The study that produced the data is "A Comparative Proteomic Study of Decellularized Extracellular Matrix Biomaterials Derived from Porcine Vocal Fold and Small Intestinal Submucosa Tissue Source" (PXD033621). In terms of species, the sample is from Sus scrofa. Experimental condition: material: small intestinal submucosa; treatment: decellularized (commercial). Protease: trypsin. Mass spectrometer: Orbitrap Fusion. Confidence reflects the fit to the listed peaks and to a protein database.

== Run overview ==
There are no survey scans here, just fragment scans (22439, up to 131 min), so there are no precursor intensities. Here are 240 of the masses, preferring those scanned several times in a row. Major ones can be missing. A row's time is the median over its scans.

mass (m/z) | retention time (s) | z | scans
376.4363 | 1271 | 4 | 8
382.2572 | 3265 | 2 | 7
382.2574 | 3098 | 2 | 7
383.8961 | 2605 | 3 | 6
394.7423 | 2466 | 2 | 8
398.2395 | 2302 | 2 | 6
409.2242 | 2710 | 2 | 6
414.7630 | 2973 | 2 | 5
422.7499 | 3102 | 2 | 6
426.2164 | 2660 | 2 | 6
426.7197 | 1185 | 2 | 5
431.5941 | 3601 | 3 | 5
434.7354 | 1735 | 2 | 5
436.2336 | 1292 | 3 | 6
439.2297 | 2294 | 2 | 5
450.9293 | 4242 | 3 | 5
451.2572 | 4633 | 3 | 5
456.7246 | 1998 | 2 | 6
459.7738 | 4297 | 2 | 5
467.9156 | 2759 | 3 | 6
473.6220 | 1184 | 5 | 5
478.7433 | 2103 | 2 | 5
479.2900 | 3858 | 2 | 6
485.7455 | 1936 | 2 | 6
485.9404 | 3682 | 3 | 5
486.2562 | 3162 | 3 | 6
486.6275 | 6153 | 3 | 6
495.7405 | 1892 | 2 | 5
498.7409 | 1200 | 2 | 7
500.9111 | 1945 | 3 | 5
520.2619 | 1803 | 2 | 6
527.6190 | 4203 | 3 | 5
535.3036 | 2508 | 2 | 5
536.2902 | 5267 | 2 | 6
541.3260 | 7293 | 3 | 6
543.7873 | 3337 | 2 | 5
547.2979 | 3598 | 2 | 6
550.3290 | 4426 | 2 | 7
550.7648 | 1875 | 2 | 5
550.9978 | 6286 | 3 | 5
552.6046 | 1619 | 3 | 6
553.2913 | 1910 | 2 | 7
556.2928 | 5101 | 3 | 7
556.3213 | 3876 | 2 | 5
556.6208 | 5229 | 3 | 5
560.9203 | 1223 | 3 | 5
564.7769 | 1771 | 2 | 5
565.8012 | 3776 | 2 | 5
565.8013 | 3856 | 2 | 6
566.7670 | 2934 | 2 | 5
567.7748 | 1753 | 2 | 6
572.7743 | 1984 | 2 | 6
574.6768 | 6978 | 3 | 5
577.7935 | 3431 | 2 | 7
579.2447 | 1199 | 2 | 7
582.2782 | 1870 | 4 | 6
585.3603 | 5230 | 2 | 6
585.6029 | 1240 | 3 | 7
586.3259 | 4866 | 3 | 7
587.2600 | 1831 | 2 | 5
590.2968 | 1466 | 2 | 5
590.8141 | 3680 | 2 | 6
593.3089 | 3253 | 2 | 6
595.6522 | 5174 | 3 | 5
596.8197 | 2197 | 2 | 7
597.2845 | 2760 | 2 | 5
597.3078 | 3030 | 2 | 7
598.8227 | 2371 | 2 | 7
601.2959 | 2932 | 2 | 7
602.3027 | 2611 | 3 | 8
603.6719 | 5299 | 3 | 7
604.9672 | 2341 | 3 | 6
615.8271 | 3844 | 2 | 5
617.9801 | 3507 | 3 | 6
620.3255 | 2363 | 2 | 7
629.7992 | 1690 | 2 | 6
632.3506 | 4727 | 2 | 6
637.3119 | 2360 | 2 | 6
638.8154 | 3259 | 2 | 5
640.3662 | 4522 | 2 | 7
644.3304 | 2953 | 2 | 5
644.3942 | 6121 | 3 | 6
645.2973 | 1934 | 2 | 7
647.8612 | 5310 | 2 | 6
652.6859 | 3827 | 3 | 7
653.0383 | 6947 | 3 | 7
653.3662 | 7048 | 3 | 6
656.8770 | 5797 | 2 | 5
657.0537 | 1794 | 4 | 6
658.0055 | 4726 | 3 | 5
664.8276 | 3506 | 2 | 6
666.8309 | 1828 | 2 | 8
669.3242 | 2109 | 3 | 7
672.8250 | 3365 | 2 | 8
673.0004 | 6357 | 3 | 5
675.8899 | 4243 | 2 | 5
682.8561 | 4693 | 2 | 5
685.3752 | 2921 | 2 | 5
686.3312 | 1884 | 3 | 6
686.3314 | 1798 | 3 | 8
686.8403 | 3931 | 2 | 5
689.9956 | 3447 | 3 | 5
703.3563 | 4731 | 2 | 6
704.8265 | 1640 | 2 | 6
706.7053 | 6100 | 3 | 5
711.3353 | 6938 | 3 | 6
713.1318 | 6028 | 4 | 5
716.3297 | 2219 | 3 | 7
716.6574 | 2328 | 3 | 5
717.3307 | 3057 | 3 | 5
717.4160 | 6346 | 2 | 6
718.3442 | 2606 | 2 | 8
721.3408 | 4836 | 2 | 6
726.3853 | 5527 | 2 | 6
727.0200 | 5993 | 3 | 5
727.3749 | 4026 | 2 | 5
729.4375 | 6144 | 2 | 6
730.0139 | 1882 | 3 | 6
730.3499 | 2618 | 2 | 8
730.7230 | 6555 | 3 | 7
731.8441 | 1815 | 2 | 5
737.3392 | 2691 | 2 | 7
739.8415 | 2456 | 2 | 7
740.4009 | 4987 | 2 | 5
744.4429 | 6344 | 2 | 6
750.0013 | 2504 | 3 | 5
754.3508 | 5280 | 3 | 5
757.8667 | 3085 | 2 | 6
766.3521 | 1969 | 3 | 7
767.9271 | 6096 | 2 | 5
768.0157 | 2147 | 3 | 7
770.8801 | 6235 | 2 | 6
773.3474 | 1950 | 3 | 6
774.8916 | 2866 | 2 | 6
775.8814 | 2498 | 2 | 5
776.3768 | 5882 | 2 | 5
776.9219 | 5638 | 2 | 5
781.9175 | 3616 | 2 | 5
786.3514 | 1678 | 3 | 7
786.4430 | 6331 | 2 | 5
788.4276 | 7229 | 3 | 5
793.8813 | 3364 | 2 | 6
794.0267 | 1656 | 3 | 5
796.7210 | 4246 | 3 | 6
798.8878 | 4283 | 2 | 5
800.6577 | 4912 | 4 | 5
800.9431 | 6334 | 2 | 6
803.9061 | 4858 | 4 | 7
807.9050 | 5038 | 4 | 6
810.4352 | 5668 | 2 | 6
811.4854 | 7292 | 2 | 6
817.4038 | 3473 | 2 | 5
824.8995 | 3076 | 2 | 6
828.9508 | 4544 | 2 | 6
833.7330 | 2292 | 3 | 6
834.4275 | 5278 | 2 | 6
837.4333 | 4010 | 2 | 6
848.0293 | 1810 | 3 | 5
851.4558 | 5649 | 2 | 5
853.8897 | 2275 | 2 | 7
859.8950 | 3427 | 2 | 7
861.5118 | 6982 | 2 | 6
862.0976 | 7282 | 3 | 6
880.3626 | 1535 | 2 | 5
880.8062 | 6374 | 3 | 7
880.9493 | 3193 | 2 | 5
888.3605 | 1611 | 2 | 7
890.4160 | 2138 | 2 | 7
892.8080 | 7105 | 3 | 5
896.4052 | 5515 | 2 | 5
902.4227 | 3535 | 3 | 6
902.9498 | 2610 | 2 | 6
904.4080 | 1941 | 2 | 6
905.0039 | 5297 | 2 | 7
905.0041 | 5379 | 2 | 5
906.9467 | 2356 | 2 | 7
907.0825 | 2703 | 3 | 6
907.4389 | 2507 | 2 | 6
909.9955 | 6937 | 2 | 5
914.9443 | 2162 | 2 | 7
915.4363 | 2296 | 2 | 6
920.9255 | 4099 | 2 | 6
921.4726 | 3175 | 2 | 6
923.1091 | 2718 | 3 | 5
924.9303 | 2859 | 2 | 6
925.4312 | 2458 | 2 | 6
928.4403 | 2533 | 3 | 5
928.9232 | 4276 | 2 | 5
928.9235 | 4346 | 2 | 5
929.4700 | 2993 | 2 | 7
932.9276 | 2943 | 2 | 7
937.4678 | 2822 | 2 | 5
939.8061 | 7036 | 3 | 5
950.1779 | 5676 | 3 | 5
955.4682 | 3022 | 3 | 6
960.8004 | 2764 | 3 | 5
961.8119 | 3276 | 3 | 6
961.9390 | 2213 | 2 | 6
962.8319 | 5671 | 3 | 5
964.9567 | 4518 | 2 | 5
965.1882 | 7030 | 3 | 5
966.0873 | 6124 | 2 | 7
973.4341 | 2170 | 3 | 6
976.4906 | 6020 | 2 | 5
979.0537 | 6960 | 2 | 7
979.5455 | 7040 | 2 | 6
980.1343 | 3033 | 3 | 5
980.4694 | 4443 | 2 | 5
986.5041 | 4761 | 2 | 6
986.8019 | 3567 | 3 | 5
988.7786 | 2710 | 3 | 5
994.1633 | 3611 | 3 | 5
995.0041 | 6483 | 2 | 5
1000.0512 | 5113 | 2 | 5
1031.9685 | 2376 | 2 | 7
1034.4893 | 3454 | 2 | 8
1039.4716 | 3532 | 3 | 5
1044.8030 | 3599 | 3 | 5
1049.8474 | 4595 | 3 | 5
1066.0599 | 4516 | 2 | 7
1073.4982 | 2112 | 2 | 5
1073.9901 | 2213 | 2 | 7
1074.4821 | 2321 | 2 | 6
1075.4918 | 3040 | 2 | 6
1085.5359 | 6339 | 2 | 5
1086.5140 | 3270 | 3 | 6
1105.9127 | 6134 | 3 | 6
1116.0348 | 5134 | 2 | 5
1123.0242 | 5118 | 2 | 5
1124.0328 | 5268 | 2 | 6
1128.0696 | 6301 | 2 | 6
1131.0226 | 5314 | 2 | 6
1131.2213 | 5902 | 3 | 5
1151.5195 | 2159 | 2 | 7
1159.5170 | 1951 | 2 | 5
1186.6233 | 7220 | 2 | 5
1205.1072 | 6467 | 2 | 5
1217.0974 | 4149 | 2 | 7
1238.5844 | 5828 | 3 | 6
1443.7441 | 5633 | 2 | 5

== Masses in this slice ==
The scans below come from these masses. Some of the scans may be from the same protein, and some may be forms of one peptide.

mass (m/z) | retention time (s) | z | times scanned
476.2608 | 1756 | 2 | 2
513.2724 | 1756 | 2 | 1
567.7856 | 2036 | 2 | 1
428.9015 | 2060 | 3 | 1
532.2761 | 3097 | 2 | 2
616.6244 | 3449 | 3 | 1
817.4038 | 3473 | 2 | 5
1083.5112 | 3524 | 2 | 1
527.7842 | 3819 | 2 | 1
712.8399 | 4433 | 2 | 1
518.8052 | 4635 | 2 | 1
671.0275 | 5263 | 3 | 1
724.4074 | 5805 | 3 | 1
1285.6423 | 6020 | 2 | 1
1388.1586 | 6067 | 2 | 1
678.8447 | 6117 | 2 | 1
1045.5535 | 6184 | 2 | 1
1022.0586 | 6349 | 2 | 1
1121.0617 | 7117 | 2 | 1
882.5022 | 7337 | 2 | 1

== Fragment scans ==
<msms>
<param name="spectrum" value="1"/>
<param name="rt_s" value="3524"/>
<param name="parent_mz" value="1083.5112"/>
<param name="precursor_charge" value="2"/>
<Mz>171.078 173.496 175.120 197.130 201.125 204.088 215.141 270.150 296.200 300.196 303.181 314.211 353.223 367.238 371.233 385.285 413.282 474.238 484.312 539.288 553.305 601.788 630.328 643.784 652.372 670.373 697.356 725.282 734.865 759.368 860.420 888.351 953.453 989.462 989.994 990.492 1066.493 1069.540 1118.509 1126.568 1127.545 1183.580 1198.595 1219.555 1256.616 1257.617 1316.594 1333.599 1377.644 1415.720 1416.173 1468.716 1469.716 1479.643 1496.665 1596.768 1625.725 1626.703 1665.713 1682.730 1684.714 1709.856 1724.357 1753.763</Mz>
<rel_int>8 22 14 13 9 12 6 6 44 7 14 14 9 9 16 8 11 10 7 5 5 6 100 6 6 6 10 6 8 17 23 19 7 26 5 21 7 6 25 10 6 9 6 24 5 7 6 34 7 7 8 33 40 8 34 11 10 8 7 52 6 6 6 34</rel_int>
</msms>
Putative peptide: ITVVAGEYNTEETEPTEQR
Assignment confidence: secure, 99%
Source protein: Coagulation factor IX (F9, P16293)
Identified fragments: 175.12 is y1, 197.13 is b2-H2O, 201.13 is int TV, 215.14 is b2, 296.20 is b3-H2O, 300.20 is int TVV, 303.18 is y2, 314.21 is b3, 371.23 is int TVVA, 385.29 is a4, 413.28 is b4, 484.31 is b5, 630.33 is y5, 652.37 is b7-H2O, 759.37 is y6, 860.42 is y7, 989.46 is y8, 1118.51 is y9, 1219.56 is y10, 1333.60 is y11, 1479.64 is y12-NH3, 1496.67 is y12, 1625.73 is y13, 1665.71 is y14-NH3, 1682.73 is y14, 1753.76 is y15

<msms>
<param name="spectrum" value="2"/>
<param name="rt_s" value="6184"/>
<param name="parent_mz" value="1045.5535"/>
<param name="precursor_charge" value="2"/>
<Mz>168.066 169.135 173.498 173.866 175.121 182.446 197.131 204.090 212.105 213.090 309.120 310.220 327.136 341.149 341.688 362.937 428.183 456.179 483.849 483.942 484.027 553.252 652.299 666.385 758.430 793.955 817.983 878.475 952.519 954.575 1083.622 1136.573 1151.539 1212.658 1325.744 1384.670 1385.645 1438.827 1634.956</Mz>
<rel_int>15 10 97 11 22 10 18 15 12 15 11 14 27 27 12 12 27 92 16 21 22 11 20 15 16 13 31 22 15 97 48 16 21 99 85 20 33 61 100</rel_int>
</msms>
Putative peptide: DPNEPVLLEEPVVQALAEK
Assignment confidence: secure, 99%
Source protein: Aldo-keto reductase family 1 member A1 (AKR1A1, P50578)
Identified fragments: 169.14 is int PV-CO, 197.13 is int PV, 212.11 is int PN, 213.09 is b2, 309.12 is b3-H2O, 327.14 is b3, 341.15 is int PNE, 428.18 is a4, 456.18 is b4, 652.30 is b6, 817.98 is y15²⁺, 878.48 is b8, 954.58 is y9, 1083.62 is y10, 1136.57 is b10, 1212.66 is y11, 1325.74 is y12, 1438.83 is y13, 1634.96 is y15

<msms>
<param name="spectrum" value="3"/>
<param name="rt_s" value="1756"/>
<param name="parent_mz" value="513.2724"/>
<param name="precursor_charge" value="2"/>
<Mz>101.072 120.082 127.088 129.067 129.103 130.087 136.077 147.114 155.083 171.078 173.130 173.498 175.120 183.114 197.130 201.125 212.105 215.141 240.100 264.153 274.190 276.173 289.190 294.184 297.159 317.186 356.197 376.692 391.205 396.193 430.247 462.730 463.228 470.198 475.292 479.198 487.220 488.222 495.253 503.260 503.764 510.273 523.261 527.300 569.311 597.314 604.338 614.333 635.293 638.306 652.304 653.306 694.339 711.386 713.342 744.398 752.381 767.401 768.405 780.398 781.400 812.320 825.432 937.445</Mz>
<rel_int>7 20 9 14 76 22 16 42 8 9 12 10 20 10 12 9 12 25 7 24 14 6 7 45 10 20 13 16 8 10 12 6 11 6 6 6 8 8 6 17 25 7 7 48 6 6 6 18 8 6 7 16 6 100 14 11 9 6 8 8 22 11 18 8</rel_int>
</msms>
Putative peptide: VTNPSPPSAR
Assignment confidence: secure, 99%
Source protein: Serpin domain-containing protein (LOC106504547, A0A286ZYZ5)
Identified fragments: 173.13 is a2, 175.12 is y1, 183.11 is b2-H2O, 201.13 is b2, 264.15 is y5²⁺, 297.16 is b3-H2O, 356.20 is y7²⁺, 396.19 is int NPSP, 430.25 is y4, 510.27 is y5-NH3, 527.30 is y5, 614.33 is y6, 711.39 is y7, 780.40 is b8, 825.43 is y8
Probable second peptide in the scan: QQYESVAAK/2 at m/z 512.26, with 147.11 is y1, 289.19 is y3, 475.29 is y5, 604.34 is y6, 767.40 is y7

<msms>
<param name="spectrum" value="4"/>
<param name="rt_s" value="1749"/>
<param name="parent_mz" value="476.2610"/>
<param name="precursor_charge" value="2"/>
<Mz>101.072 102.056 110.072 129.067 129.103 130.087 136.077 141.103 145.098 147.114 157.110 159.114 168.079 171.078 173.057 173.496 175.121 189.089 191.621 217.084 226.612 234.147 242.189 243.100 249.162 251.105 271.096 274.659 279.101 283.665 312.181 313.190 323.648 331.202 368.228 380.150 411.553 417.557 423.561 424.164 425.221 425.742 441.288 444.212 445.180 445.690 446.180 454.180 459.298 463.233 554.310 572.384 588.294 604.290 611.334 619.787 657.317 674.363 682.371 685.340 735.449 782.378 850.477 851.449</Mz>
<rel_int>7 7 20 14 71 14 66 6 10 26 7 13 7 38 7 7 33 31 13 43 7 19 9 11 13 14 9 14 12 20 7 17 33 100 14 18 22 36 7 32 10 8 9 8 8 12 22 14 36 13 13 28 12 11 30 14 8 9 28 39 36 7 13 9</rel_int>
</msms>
Putative peptide: TDYLKPSK
Assignment confidence: secure, 99%
Source protein: NIPSNAP domain-containing protein (LOC100739365, A0A4X1VE49)
Identified fragments: 129.10 is y1-H2O, 130.09 is y1-NH3, 136.08 is imm(Y), 147.11 is y1, 189.09 is a2, 217.08 is b2, 234.15 is y2, 313.19 is y3-H2O, 331.20 is y3, 368.23 is y6²⁺, 380.15 is b3, 425.74 is y7²⁺, 441.29 is y4-H2O, 459.30 is y4, 572.38 is y5, 735.45 is y6, 850.48 is y7

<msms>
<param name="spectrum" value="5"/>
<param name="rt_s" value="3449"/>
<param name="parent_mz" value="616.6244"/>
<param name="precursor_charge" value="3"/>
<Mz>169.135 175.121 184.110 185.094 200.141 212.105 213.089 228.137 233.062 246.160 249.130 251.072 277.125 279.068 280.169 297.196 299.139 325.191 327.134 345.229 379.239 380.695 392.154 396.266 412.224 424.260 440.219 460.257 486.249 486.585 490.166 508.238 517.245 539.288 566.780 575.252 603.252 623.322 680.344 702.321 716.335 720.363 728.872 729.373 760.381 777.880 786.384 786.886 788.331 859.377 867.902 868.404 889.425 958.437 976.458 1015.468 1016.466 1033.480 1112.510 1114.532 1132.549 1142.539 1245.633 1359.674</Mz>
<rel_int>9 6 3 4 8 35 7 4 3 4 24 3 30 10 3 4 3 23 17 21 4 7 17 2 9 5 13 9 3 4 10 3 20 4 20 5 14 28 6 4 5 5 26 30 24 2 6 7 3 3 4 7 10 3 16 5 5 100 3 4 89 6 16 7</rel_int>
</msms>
Putative peptide: IM[Dioxidation]DPNIVGSEHYDVAR
Assignment confidence: probable, 90%
Source protein: ATP synthase subunit beta (ATP5F1B, K7GLT8)
Identified fragments: 175.12 is y1, 184.11 is int PN-CO, 185.09 is int DP-CO, 200.14 is int NI-CO, 212.11 is int PN, 213.09 is int DP, 228.14 is int NI, 246.16 is y2, 249.13 is a2, 251.07 is int M[Dioxidation]D-CO, 277.13 is b2, 279.07 is int M[Dioxidation]D, 325.19 is int PNI, 327.13 is int DPN, 345.23 is y3, 380.70 is y6²⁺, 392.15 is b3, 424.26 is int PNIV, 440.22 is int DPNI, 460.26 is y4, 486.25 is y13³⁺, 486.59 is y13³⁺ iso1, 490.17 is int M[Dioxidation]DPN, 508.24 is y9-H2O²⁺, 517.25 is y9²⁺, 566.78 is y10²⁺, 575.25 is a5, 603.25 is b5, 623.32 is y5, 680.34 is y12²⁺, 716.34 is b6, 720.36 is y13-NH3²⁺, 728.87 is y13²⁺, 729.37 is y13²⁺ iso1, 760.38 is y6, 786.38 is y14²⁺, 786.89 is y14²⁺ iso1, 867.90 is y15²⁺, 868.40 is y15²⁺ iso1, 889.43 is y7, 976.46 is y8, 1015.47 is y9-H2O, 1016.47 is y9-H2O iso1, 1033.48 is y9, 1114.53 is y10-H2O, 1132.55 is y10, 1245.63 is y11, 1359.67 is y12

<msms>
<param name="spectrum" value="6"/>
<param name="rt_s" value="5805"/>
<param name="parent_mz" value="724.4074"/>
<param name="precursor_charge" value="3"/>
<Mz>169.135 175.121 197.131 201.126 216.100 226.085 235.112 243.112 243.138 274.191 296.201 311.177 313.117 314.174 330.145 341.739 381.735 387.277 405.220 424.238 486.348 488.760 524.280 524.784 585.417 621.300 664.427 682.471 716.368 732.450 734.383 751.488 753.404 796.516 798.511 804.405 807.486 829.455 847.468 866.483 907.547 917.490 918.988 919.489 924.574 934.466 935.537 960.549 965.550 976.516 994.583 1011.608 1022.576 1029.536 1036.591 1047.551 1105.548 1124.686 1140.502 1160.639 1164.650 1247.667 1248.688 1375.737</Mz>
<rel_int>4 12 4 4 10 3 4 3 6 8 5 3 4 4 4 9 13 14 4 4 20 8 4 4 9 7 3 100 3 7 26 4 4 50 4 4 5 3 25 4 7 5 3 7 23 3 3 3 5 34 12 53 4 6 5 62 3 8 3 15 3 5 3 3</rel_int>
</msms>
Putative peptide: KFESEILEAISQNPVVIVR
Assignment confidence: secure, 99%
Source protein: ATP-dependent RNA helicase A (DHX9, A0A8D1SV51)
Identified fragments: 169.14 is int PV-CO, 175.12 is y1, 197.13 is int PV, 201.13 is int IS, 216.10 is int SQ, 243.11 is int QN, 243.14 is int EI, 274.19 is y2, 296.20 is int PVV, 311.18 is int NPV, 314.17 is int LEA, 330.15 is int SQN, 341.74 is y6²⁺, 387.28 is y3, 405.22 is b3, 424.24 is b7²⁺, 486.35 is y4, 488.76 is b8²⁺, 524.28 is b9²⁺, 524.78 is b9²⁺ iso1, 585.42 is y5, 621.30 is b5, 682.47 is y6, 716.37 is b6-H2O, 734.38 is b6, 796.52 is y7, 829.46 is b7-H2O, 847.47 is b7, 907.55 is y8-NH3, 924.57 is y8, 976.52 is b8, 994.58 is y9-NH3, 1011.61 is y9, 1029.54 is b9-H2O, 1047.55 is b9, 1124.69 is y10, 1160.64 is b10, 1247.67 is b11, 1375.74 is b12

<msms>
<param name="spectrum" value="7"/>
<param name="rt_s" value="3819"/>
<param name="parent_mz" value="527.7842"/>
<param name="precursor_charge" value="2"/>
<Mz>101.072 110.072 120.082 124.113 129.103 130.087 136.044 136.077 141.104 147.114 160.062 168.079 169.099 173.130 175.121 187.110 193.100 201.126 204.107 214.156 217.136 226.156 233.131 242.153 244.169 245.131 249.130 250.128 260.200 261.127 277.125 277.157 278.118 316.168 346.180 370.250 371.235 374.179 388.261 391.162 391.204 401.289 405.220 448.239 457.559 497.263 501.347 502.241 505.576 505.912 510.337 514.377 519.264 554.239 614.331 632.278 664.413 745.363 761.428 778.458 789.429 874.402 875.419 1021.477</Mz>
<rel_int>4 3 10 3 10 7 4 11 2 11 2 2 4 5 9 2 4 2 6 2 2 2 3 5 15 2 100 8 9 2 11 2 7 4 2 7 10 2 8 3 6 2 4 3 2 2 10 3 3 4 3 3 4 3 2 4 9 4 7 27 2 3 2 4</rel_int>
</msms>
Putative peptide: M[Dioxidation]INYIQLK
Assignment confidence: probable, 85%
Source protein: Twinfilin actin binding protein 2 (TWF2, A0A5G2Q7I8)
Identified fragments: 101.07 is imm(Q), 129.10 is y1-H2O, 130.09 is y1-NH3, 136.04 is a1, 136.08 is imm(Y), 147.11 is y1, 242.15 is int IQ, 249.13 is a2, 260.20 is y2, 277.13 is b2, 277.16 is int YI, 278.12 is int NY, 370.25 is y3-H2O, 371.24 is y3-NH3, 388.26 is y3, 391.20 is int INY, 405.22 is int YIQ, 501.35 is y4, 519.26 is int NYIQ, 554.24 is b4, 664.41 is y5, 761.43 is y6-NH3, 778.46 is y6

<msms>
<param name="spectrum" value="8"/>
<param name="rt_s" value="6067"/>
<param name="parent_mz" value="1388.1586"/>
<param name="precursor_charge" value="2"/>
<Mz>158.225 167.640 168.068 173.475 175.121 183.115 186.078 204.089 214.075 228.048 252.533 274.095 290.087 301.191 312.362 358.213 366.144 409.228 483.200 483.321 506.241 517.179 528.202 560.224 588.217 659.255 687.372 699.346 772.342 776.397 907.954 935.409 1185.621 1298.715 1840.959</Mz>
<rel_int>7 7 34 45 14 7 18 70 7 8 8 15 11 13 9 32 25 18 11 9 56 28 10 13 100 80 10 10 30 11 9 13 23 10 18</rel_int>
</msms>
Putative peptide: HIDC[Trioxidation]AAIYGNELEIGEALQETVGPGK
Assignment confidence: outside chance, 35%
Source protein: Aldo-keto reductase family 1 member A1 (AKR1A1, P50578), if the peptide is right
Identified fragments: 301.19 is y3, 358.21 is y4, 517.18 is b4, 560.22 is a5, 588.22 is b5, 659.26 is b6, 687.37 is y7, 772.34 is b7, 935.41 is b8, 1185.62 is y12, 1298.72 is y13, 1840.96 is y18

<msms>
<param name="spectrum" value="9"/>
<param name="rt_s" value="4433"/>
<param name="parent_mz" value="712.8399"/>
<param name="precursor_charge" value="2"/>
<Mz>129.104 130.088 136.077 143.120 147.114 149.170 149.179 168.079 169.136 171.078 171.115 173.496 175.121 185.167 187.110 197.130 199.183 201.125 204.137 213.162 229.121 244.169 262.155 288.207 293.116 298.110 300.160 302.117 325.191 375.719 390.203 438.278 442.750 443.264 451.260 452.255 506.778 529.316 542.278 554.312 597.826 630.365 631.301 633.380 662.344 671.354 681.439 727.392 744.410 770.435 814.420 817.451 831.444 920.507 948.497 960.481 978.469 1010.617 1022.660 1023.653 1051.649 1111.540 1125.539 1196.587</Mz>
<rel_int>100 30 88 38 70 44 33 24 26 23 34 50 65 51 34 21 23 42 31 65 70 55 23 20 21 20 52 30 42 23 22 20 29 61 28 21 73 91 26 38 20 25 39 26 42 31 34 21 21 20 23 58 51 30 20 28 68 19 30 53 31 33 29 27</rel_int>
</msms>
Putative peptide: IDAFC[Carboxymethyl]GGSIINEK
Assignment confidence: secure, 99%
Source protein: Coagulation factor IX (F9, P16293)
Identified fragments: 129.10 is y1-H2O, 130.09 is y1-NH3, 147.11 is y1, 201.13 is a2, 229.12 is b2, 300.16 is b3, 390.20 is y3, 817.45 is y8, 978.47 is y9, 1125.54 is y10, 1196.59 is y11

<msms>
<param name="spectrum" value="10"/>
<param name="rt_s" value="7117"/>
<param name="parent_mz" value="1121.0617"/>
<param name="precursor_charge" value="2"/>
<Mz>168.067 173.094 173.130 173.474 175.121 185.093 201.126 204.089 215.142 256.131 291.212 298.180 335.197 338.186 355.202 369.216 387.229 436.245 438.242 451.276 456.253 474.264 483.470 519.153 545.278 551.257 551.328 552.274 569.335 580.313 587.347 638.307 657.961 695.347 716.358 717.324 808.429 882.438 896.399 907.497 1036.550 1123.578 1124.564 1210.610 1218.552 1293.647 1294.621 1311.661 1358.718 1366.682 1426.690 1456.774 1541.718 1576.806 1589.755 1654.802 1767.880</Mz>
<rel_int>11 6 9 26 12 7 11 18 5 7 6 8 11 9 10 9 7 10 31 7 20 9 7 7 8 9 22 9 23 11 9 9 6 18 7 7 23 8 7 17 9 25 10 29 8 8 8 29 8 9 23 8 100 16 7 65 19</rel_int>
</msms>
Putative peptide: SIATTLIDDTSSEVLDELYR
Assignment confidence: secure, 99%
Source protein: Tumor necrosis factor alpha-induced protein 8 (TNFAIP8, A0A4X1U9F7)
Identified fragments: 173.09 is int AT, 173.13 is a2, 175.12 is y1, 201.13 is b2, 215.14 is int TL, 338.19 is y2, 355.20 is b4-H2O, 387.23 is int IATT, 451.28 is y3, 456.25 is b5-H2O, 474.26 is b5, 569.34 is b6-H2O, 580.31 is y4, 587.35 is b6, 695.35 is y5, 808.43 is y6, 907.50 is y7, 1036.55 is y8, 1123.58 is y9, 1210.61 is y10, 1293.65 is y11-H2O, 1294.62 is y11-NH3, 1311.66 is y11, 1426.69 is y12, 1541.72 is y13, 1654.80 is y14, 1767.88 is y15

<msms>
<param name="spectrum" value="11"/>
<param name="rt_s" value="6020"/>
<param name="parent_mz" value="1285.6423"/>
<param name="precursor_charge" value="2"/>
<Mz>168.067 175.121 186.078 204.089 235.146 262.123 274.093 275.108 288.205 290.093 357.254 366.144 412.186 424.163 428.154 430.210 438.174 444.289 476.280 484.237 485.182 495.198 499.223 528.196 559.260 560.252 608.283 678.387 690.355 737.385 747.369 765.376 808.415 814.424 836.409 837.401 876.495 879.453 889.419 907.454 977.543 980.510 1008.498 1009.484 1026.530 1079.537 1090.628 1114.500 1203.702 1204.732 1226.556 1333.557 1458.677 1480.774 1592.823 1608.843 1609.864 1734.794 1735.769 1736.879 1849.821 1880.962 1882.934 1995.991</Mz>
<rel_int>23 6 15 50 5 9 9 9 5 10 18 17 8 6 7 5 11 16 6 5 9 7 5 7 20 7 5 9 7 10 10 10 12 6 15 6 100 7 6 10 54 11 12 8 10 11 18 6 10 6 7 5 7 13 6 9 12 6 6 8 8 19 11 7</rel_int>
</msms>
Putative peptide: ESVNFLGSQQNM[Dioxidation]LLTPTSFSPLK
Assignment confidence: probable, 90%
Source protein: NIPSNAP domain-containing protein (LOC100739365, A0A4X1VE49)
Identified fragments: 262.12 is int NF, 357.25 is y3, 412.19 is b4-H2O, 444.29 is y4, 559.26 is b5-H2O, 678.39 is y6, 690.36 is b6, 747.37 is b7, 876.50 is y8, 977.54 is y9, 1090.63 is y10, 1203.70 is y11, 1480.77 is y13, 1608.84 is y14, 1736.88 is y15, 1880.96 is y17

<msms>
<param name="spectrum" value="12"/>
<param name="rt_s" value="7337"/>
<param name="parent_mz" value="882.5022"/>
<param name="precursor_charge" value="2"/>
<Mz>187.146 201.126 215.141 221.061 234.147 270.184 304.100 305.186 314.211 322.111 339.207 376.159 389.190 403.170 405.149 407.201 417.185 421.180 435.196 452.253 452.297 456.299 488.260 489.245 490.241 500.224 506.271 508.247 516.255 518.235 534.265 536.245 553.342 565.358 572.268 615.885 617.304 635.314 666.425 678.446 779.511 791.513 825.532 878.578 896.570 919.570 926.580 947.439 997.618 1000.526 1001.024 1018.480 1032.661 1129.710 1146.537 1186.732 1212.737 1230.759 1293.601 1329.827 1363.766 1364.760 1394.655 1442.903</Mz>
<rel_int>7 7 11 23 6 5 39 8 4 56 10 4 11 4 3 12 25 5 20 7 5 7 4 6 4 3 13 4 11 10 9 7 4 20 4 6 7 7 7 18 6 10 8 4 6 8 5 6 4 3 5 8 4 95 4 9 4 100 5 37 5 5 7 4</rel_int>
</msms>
Putative peptide: GM[Dioxidation]TLVTPLQLLLFASK
Assignment confidence: probable, 85%
Source protein: ATP-dependent RNA helicase A (DHX9, A0A8D1SV51)
Identified fragments: 187.15 is int TL-CO, 201.13 is int VT, 215.14 is int TL, 221.06 is b2, 234.15 is y2, 304.10 is b3-H2O, 305.19 is y3, 314.21 is int TLV, 322.11 is b3, 339.21 is int PLQ, 407.20 is a4, 417.19 is b4-H2O, 435.20 is b4, 452.25 is y4, 506.27 is a5, 516.26 is b5-H2O, 534.27 is b5, 565.36 is y10²⁺, 615.89 is y11²⁺, 617.30 is b6-H2O, 635.31 is b6, 791.51 is y7, 919.57 is y8, 1032.66 is y9, 1129.71 is y10, 1212.74 is y11-H2O, 1230.76 is y11, 1329.83 is y12, 1442.90 is y13

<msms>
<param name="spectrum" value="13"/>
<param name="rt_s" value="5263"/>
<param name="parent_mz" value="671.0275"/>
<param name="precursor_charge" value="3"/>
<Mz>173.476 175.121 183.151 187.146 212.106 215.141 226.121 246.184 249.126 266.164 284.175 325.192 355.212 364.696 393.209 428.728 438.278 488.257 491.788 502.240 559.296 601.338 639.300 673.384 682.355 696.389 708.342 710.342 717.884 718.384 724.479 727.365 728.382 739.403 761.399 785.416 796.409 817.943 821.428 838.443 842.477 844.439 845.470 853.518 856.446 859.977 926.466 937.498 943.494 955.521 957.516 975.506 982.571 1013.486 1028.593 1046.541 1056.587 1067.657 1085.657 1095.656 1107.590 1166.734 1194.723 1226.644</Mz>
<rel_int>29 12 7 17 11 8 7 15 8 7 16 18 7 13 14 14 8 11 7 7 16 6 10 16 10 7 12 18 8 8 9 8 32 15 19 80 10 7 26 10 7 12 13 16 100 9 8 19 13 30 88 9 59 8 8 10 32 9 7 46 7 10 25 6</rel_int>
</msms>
Putative peptide: no confident match

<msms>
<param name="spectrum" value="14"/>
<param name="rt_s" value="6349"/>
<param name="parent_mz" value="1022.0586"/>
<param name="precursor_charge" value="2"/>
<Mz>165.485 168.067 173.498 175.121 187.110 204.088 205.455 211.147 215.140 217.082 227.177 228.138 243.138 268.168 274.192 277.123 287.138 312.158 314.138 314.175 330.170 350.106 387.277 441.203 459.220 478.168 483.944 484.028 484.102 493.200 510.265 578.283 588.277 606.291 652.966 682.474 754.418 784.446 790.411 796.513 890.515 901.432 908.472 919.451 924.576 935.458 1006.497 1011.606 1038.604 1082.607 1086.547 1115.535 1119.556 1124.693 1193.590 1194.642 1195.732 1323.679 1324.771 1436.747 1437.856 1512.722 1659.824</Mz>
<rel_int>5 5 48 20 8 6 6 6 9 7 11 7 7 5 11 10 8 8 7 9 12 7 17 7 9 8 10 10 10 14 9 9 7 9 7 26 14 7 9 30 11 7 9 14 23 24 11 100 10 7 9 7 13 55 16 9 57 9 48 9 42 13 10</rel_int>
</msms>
Relative to scan 6, the neutral mass is about 128.10 Da lighter. The peaks in common include scan 6's y1, y2, y3, y6, y7, y8, y9 and y10. Shifted by that mass: that scan's b3 to 277.12 (b2 here), b5 to 493.20 (b4 here), b6 to 606.29 (b5 here), b9 to 919.45 (b8 here).
Putative peptide: FESEILEAISQNPVVIVR
Assignment confidence: secure, 99%
Source protein: ATP-dependent RNA helicase A (DHX9, A0A8D1SV51)
Identified fragments: 175.12 is y1, 215.14 is int EI-CO, 227.18 is int IL, 243.14 is int EI, 274.19 is y2, 277.12 is b2, 312.16 is int SEI-H2O, 314.18 is int LEA, 330.17 is int SEI, 387.28 is y3, 493.20 is b4, 588.28 is b5-H2O, 606.29 is b5, 682.47 is y6, 796.51 is y7, 901.43 is b8-H2O, 919.45 is b8, 924.58 is y8, 1011.61 is y9, 1124.69 is y10, 1195.73 is y11, 1324.77 is y12, 1437.86 is y13

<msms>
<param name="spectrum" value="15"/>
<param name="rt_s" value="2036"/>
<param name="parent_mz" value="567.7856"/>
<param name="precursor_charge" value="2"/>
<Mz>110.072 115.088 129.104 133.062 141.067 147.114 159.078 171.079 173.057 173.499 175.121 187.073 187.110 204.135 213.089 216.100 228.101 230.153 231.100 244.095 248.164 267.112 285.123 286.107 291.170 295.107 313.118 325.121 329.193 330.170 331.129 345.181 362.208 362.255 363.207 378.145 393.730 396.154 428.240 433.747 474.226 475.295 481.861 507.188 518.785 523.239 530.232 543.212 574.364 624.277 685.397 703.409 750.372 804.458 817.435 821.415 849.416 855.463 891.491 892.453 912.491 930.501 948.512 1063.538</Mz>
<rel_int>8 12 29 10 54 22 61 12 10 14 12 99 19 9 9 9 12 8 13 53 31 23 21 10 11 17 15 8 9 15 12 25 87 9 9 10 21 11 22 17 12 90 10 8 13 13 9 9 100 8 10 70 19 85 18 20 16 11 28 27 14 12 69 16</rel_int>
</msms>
Putative peptide: ADGSTEVINTK
Assignment confidence: secure, 99%
Source protein: Dihydrolipoyl dehydrogenase, mitochondrial (DLD, P09623)
Identified fragments: 129.10 is y1-H2O, 147.11 is y1, 159.08 is a2, 173.06 is int DG, 187.07 is b2, 213.09 is int TE-H2O, 216.10 is a3, 230.15 is y2-H2O, 231.10 is int TE, 244.10 is b3, 248.16 is y2, 313.12 is b4-H2O, 330.17 is int TEV, 331.13 is b4, 345.18 is y3-NH3, 362.21 is y3, 393.73 is y7-H2O²⁺, 475.30 is y4, 543.21 is b6-H2O, 574.36 is y5, 685.40 is y6-H2O, 703.41 is y6, 804.46 is y7, 891.49 is y8, 930.50 is y9-H2O, 948.51 is y9, 1063.54 is y10

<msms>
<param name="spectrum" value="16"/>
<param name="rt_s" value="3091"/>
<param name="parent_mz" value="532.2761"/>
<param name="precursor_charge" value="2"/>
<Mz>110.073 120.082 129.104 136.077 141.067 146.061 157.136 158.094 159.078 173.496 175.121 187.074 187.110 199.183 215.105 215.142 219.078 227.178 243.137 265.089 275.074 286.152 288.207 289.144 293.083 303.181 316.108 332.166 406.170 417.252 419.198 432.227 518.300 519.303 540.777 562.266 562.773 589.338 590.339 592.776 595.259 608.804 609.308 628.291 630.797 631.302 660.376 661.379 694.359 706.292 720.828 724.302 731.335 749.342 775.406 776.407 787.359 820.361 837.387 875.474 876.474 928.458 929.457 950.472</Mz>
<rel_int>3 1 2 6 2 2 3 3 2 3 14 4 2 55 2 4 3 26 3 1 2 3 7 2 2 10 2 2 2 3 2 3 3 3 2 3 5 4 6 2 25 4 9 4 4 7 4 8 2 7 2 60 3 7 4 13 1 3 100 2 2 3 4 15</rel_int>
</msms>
Putative peptide: LLIEM[Dioxidation]EQR
Assignment confidence: probable, 90%
Source protein: Creatine kinase B-type (CKB, Q29594)
Identified fragments: 158.09 is y1-NH3, 175.12 is y1, 199.18 is a2, 215.14 is int IE-CO, 227.18 is b2, 243.14 is int IE, 265.09 is int EM[Dioxidation]-CO, 275.07 is int EM[Dioxidation]-H2O, 286.15 is y2-NH3, 293.08 is int EM[Dioxidation], 303.18 is y2, 406.17 is int IEM[Dioxidation], 419.20 is y6²⁺, 432.23 is y3, 595.26 is y4, 706.29 is y5-H2O, 724.30 is y5, 820.36 is y6-NH3, 837.39 is y6, 950.47 is y7

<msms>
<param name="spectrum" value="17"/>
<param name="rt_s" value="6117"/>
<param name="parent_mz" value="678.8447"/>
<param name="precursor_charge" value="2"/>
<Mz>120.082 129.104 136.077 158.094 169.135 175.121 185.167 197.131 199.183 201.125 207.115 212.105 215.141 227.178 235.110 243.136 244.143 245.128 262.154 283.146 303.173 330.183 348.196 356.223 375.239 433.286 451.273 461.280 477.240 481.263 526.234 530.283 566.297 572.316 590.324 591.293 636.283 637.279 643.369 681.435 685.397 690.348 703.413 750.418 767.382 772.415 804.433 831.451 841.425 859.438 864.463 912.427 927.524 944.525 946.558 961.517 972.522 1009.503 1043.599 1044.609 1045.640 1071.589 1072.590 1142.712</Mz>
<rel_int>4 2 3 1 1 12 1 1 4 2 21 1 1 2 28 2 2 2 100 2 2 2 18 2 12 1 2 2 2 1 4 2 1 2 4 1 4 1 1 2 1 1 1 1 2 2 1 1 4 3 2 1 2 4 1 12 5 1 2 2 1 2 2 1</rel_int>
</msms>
Putative peptide: SFLIEIQC[Trioxidation]ISR
Assignment confidence: probable, 90%
Source protein: Caveolin-1 (CAV1, Q6RVA9)
Identified fragments: 120.08 is imm(F), 158.09 is y1-NH3, 175.12 is y1, 199.18 is int LI-CO, 201.13 is int IS, 207.12 is a2, 215.14 is int IE-CO, 227.18 is int LI, 235.11 is b2, 243.14 is int IE, 244.14 is y2-H2O, 245.13 is y2-NH3, 262.15 is y2, 330.18 is b3-H2O, 348.20 is b3, 356.22 is int LIE, 375.24 is y3, 433.29 is a4, 461.28 is b4, 526.23 is y4, 572.32 is b5-H2O, 590.32 is b5, 636.28 is y5-H2O, 685.40 is b6-H2O, 703.41 is b6, 767.38 is y6, 1009.50 is y8

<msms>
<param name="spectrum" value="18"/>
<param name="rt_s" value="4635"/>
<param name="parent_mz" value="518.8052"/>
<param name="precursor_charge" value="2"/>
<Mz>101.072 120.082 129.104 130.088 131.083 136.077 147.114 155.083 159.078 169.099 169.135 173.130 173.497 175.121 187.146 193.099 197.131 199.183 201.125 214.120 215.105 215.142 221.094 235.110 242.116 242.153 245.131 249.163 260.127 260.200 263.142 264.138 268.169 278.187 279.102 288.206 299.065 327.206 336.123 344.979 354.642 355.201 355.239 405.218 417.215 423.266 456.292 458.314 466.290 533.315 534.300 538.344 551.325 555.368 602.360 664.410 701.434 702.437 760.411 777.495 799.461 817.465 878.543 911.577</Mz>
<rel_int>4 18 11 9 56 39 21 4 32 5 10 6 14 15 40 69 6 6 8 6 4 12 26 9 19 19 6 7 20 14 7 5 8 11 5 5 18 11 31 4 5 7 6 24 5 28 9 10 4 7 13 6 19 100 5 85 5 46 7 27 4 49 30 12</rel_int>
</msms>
Putative peptide: SATILQYLK
Assignment confidence: secure, 99%
Source protein: Coagulation factor IX (F9, P16293)
Identified fragments: 101.07 is imm(Q), 129.10 is y1-H2O, 130.09 is y1-NH3, 131.08 is a2, 136.08 is imm(Y), 147.11 is y1, 159.08 is b2, 242.12 is b3-H2O, 260.13 is b3, 260.20 is y2, 355.20 is b4-H2O, 355.24 is int ILQ, 405.22 is int LQY, 423.27 is y3, 466.29 is y8-H2O²⁺, 533.32 is y4-H2O, 534.30 is y4-NH3, 551.33 is y4, 664.41 is y5, 777.50 is y6, 878.54 is y7
Probable second peptide in the scan: GYDFPAVLR/2 at m/z 519.27, with 175.12 is y1, 221.09 is b2, 288.21 is y2, 336.12 is b3, 458.31 is y4, 555.37 is y5, 702.44 is y6, 817.47 is y7

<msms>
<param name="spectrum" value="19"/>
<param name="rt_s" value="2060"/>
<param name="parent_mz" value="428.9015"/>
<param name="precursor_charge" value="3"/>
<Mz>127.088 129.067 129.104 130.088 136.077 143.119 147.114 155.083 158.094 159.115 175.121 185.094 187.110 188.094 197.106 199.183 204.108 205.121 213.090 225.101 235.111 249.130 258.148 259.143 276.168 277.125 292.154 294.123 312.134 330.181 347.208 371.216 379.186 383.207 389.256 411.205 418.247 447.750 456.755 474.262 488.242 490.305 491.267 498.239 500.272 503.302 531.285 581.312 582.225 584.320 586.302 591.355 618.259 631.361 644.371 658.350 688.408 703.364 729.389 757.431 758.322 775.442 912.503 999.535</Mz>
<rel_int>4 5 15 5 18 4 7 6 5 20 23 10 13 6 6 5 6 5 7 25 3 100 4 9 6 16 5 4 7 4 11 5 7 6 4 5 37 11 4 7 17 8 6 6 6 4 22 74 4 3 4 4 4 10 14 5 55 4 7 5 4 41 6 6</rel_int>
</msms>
Putative peptide: VSVSHSPTTLTR
Assignment confidence: secure, 99%
Source protein: Coagulation factor IX (F9, P16293)
Identified fragments: 158.09 is y1-NH3, 159.12 is a2, 175.12 is y1, 187.11 is b2, 259.14 is y2-NH3, 276.17 is y2, 294.12 is int SHS-H2O, 312.13 is int SHS, 389.26 is y3, 411.21 is int SVSH, 447.75 is y8-H2O²⁺, 456.76 is y8²⁺, 490.31 is y4, 491.27 is y9-H2O²⁺, 500.27 is y9²⁺, 584.32 is y11-H2O²⁺, 591.36 is y5, 688.41 is y6, 757.43 is y7-H2O, 775.44 is y7, 912.50 is y8, 999.54 is y9

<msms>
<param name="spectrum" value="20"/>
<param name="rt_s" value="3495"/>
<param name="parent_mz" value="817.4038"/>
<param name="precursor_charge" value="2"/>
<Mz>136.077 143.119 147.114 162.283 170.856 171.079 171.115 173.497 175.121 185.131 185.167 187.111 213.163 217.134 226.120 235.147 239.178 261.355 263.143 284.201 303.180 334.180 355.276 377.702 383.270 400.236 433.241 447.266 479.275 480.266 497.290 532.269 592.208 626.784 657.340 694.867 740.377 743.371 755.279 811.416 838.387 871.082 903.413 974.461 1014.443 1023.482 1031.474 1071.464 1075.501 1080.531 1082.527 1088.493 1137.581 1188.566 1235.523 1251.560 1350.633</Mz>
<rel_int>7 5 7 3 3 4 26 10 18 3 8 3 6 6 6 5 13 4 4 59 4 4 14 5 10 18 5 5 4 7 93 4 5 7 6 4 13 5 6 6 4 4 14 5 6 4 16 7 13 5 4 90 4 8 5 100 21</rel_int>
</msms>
Putative peptide: VALVYGQM[Dioxidation]NEPPGAR
Assignment confidence: probable, 90%
Source protein: ATP synthase subunit beta (ATP5F1B, K7GLT8)
Identified fragments: 136.08 is imm(Y), 143.12 is a2, 171.12 is b2, 175.12 is y1, 185.13 is int AL, 185.17 is int LV-CO, 213.16 is int LV, 226.12 is int PGA, 235.15 is int VY-CO, 263.14 is int VY, 284.20 is b3, 303.18 is y3, 355.28 is a4, 383.27 is b4, 400.24 is y4, 447.27 is int ALVY, 480.27 is y5-NH3, 497.29 is y5, 740.38 is y7, 903.41 is y8, 1014.44 is y9-NH3, 1031.47 is y9, 1071.46 is y10-NH3, 1088.49 is y10, 1251.56 is y11, 1350.63 is y12

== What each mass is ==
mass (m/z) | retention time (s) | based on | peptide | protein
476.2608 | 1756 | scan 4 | TDYLKPSK | NIPSNAP domain-containing protein (A0A4X1VE49)
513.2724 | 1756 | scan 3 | VTNPSPPSAR | Serpin domain-containing protein (A0A286ZYZ5)
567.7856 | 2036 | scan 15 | ADGSTEVINTK | DLD
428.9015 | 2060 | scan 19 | VSVSHSPTTLTR | F9
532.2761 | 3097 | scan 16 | LLIEM[Dioxidation]EQR | CKB
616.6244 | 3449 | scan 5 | IM[Dioxidation]DPNIVGSEHYDVAR | ATP5F1B
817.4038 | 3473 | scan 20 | VALVYGQM[Dioxidation]NEPPGAR | ATP5F1B
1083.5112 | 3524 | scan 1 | ITVVAGEYNTEETEPTEQR | F9
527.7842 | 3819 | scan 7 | M[Dioxidation]INYIQLK | TWF2
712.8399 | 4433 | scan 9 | IDAFC[Carboxymethyl]GGSIINEK | F9
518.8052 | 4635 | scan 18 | SATILQYLK | F9
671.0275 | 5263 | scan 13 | unknown | -
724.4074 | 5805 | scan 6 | KFESEILEAISQNPVVIVR | DHX9
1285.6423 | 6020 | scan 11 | ESVNFLGSQQNM[Dioxidation]LLTPTSFSPLK | NIPSNAP domain-containing protein (A0A4X1VE49)
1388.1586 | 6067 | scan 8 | HIDC[Trioxidation]AAIYGNELEIGEALQETVGPGK (only a guess) | AKR1A1, if the peptide is right
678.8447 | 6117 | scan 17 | SFLIEIQC[Trioxidation]ISR | CAV1
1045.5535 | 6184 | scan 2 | DPNEPVLLEEPVVQALAEK | AKR1A1
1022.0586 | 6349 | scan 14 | FESEILEAISQNPVVIVR | DHX9
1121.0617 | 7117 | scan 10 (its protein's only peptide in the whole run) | SIATTLIDDTSSEVLDELYR | TNFAIP8 (rests on one peptide)
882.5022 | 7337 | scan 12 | GM[Dioxidation]TLVTPLQLLLFASK | DHX9

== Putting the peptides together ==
- Scans 1, 9, 18 and 19: 4 peptides of Coagulation factor IX (F9, P16293). These scans cover residues 136-147, 204-216, 231-249 and 321-329 of its 409 residues.
- Scans 4 and 11: 2 peptides of NIPSNAP domain-containing protein (LOC100739365, A0A4X1VE49). These scans cover residues 41-48 and 235-257 of its 257 residues.
- Scans 5 and 20: 2 peptides of ATP synthase subunit beta (ATP5F1B, K7GLT8). These scans cover residues 307-321 and 449-464 of its 570 residues.
- Scans 6, 12 and 14: 3 peptides of ATP-dependent RNA helicase A (DHX9, A0A8D1SV51). These scans cover residues 388-406 and 1054-1069 of its 1408 residues.